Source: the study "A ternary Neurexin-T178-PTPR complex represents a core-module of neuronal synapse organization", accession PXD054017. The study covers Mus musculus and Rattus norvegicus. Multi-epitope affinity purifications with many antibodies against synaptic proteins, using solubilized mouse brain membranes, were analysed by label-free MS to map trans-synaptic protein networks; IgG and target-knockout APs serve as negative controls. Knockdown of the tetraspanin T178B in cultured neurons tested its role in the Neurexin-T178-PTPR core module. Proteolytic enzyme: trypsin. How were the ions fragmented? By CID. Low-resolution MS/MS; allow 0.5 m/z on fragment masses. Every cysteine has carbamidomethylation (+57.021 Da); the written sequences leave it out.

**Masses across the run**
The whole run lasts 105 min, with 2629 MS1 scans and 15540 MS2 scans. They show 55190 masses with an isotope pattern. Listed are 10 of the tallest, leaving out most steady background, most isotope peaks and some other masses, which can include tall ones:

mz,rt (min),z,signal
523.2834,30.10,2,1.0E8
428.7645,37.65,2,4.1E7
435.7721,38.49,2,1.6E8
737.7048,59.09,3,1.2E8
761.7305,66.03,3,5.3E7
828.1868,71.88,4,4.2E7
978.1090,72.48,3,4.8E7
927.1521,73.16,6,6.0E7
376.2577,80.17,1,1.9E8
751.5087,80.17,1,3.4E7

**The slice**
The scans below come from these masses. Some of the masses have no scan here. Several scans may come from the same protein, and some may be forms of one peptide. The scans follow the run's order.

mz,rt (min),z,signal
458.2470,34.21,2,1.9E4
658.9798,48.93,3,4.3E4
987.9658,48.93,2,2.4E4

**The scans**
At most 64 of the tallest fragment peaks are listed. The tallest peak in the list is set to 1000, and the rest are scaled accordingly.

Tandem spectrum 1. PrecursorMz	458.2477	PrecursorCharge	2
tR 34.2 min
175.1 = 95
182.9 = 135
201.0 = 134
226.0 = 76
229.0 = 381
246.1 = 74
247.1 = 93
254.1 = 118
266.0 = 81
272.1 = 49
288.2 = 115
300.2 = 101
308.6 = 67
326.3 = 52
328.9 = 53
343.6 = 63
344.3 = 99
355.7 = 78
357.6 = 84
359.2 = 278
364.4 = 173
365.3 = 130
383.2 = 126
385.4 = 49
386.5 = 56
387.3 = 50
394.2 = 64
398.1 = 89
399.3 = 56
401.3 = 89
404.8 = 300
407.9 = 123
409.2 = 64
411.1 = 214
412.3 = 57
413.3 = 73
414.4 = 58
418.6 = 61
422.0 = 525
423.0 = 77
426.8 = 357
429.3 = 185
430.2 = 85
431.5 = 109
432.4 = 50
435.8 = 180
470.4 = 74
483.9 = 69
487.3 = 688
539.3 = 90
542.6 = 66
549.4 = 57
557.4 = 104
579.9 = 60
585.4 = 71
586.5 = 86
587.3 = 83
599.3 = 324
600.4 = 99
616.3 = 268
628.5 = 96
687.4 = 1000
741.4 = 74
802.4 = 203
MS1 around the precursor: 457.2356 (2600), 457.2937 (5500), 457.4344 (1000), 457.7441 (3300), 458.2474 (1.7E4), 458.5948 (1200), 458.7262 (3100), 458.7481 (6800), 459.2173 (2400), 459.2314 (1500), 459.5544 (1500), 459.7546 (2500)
Assignment: EGLEQALR (fairly high, 90%)
Peak identities:
y1 175.1
y2 288.2
y3 359.2
y4 487.3
y5 616.3
b3 300.2
b4 429.3
b7 741.4
y5-NH3 599.3
b5-H2O 539.3
a3 272.1
y5-NH3 iso1 600.4

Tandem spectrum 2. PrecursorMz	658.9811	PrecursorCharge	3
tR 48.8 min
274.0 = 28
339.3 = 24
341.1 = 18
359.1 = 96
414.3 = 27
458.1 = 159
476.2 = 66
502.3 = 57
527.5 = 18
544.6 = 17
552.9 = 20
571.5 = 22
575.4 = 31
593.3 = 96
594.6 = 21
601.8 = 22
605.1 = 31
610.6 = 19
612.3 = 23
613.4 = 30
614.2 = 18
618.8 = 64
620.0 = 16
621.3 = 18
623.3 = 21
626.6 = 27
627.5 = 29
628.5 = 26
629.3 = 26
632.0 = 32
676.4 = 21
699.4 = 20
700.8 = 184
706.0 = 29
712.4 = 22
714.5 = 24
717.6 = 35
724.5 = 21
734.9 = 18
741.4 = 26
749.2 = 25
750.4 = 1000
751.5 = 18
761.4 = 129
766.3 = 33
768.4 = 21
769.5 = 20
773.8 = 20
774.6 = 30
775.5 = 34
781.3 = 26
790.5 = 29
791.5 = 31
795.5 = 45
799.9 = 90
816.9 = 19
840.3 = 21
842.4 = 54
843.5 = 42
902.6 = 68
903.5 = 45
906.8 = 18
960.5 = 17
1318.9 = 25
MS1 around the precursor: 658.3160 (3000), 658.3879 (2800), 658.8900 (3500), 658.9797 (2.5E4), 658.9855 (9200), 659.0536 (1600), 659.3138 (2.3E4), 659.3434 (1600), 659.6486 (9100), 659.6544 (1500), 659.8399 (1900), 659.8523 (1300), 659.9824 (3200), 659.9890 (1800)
Assignment: [Formyl]-FNSVVTNPQGHYNPSTGK (fairly high, 85%)
Peak identities:
y9 960.5
y11 2+ 593.3
y13 2+ 700.8
y14 2+ 750.4
y15 2+ 799.9
b5 575.4
b6 676.4
b7 790.5
b3-H2O 359.1

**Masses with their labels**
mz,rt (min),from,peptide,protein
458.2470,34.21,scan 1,EGLEQALR,-
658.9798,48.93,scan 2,[Formyl]-FNSVVTNPQGHYNPSTGK,C1qc
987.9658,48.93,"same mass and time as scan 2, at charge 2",[Formyl]-FNSVVTNPQGHYNPSTGK,C1qc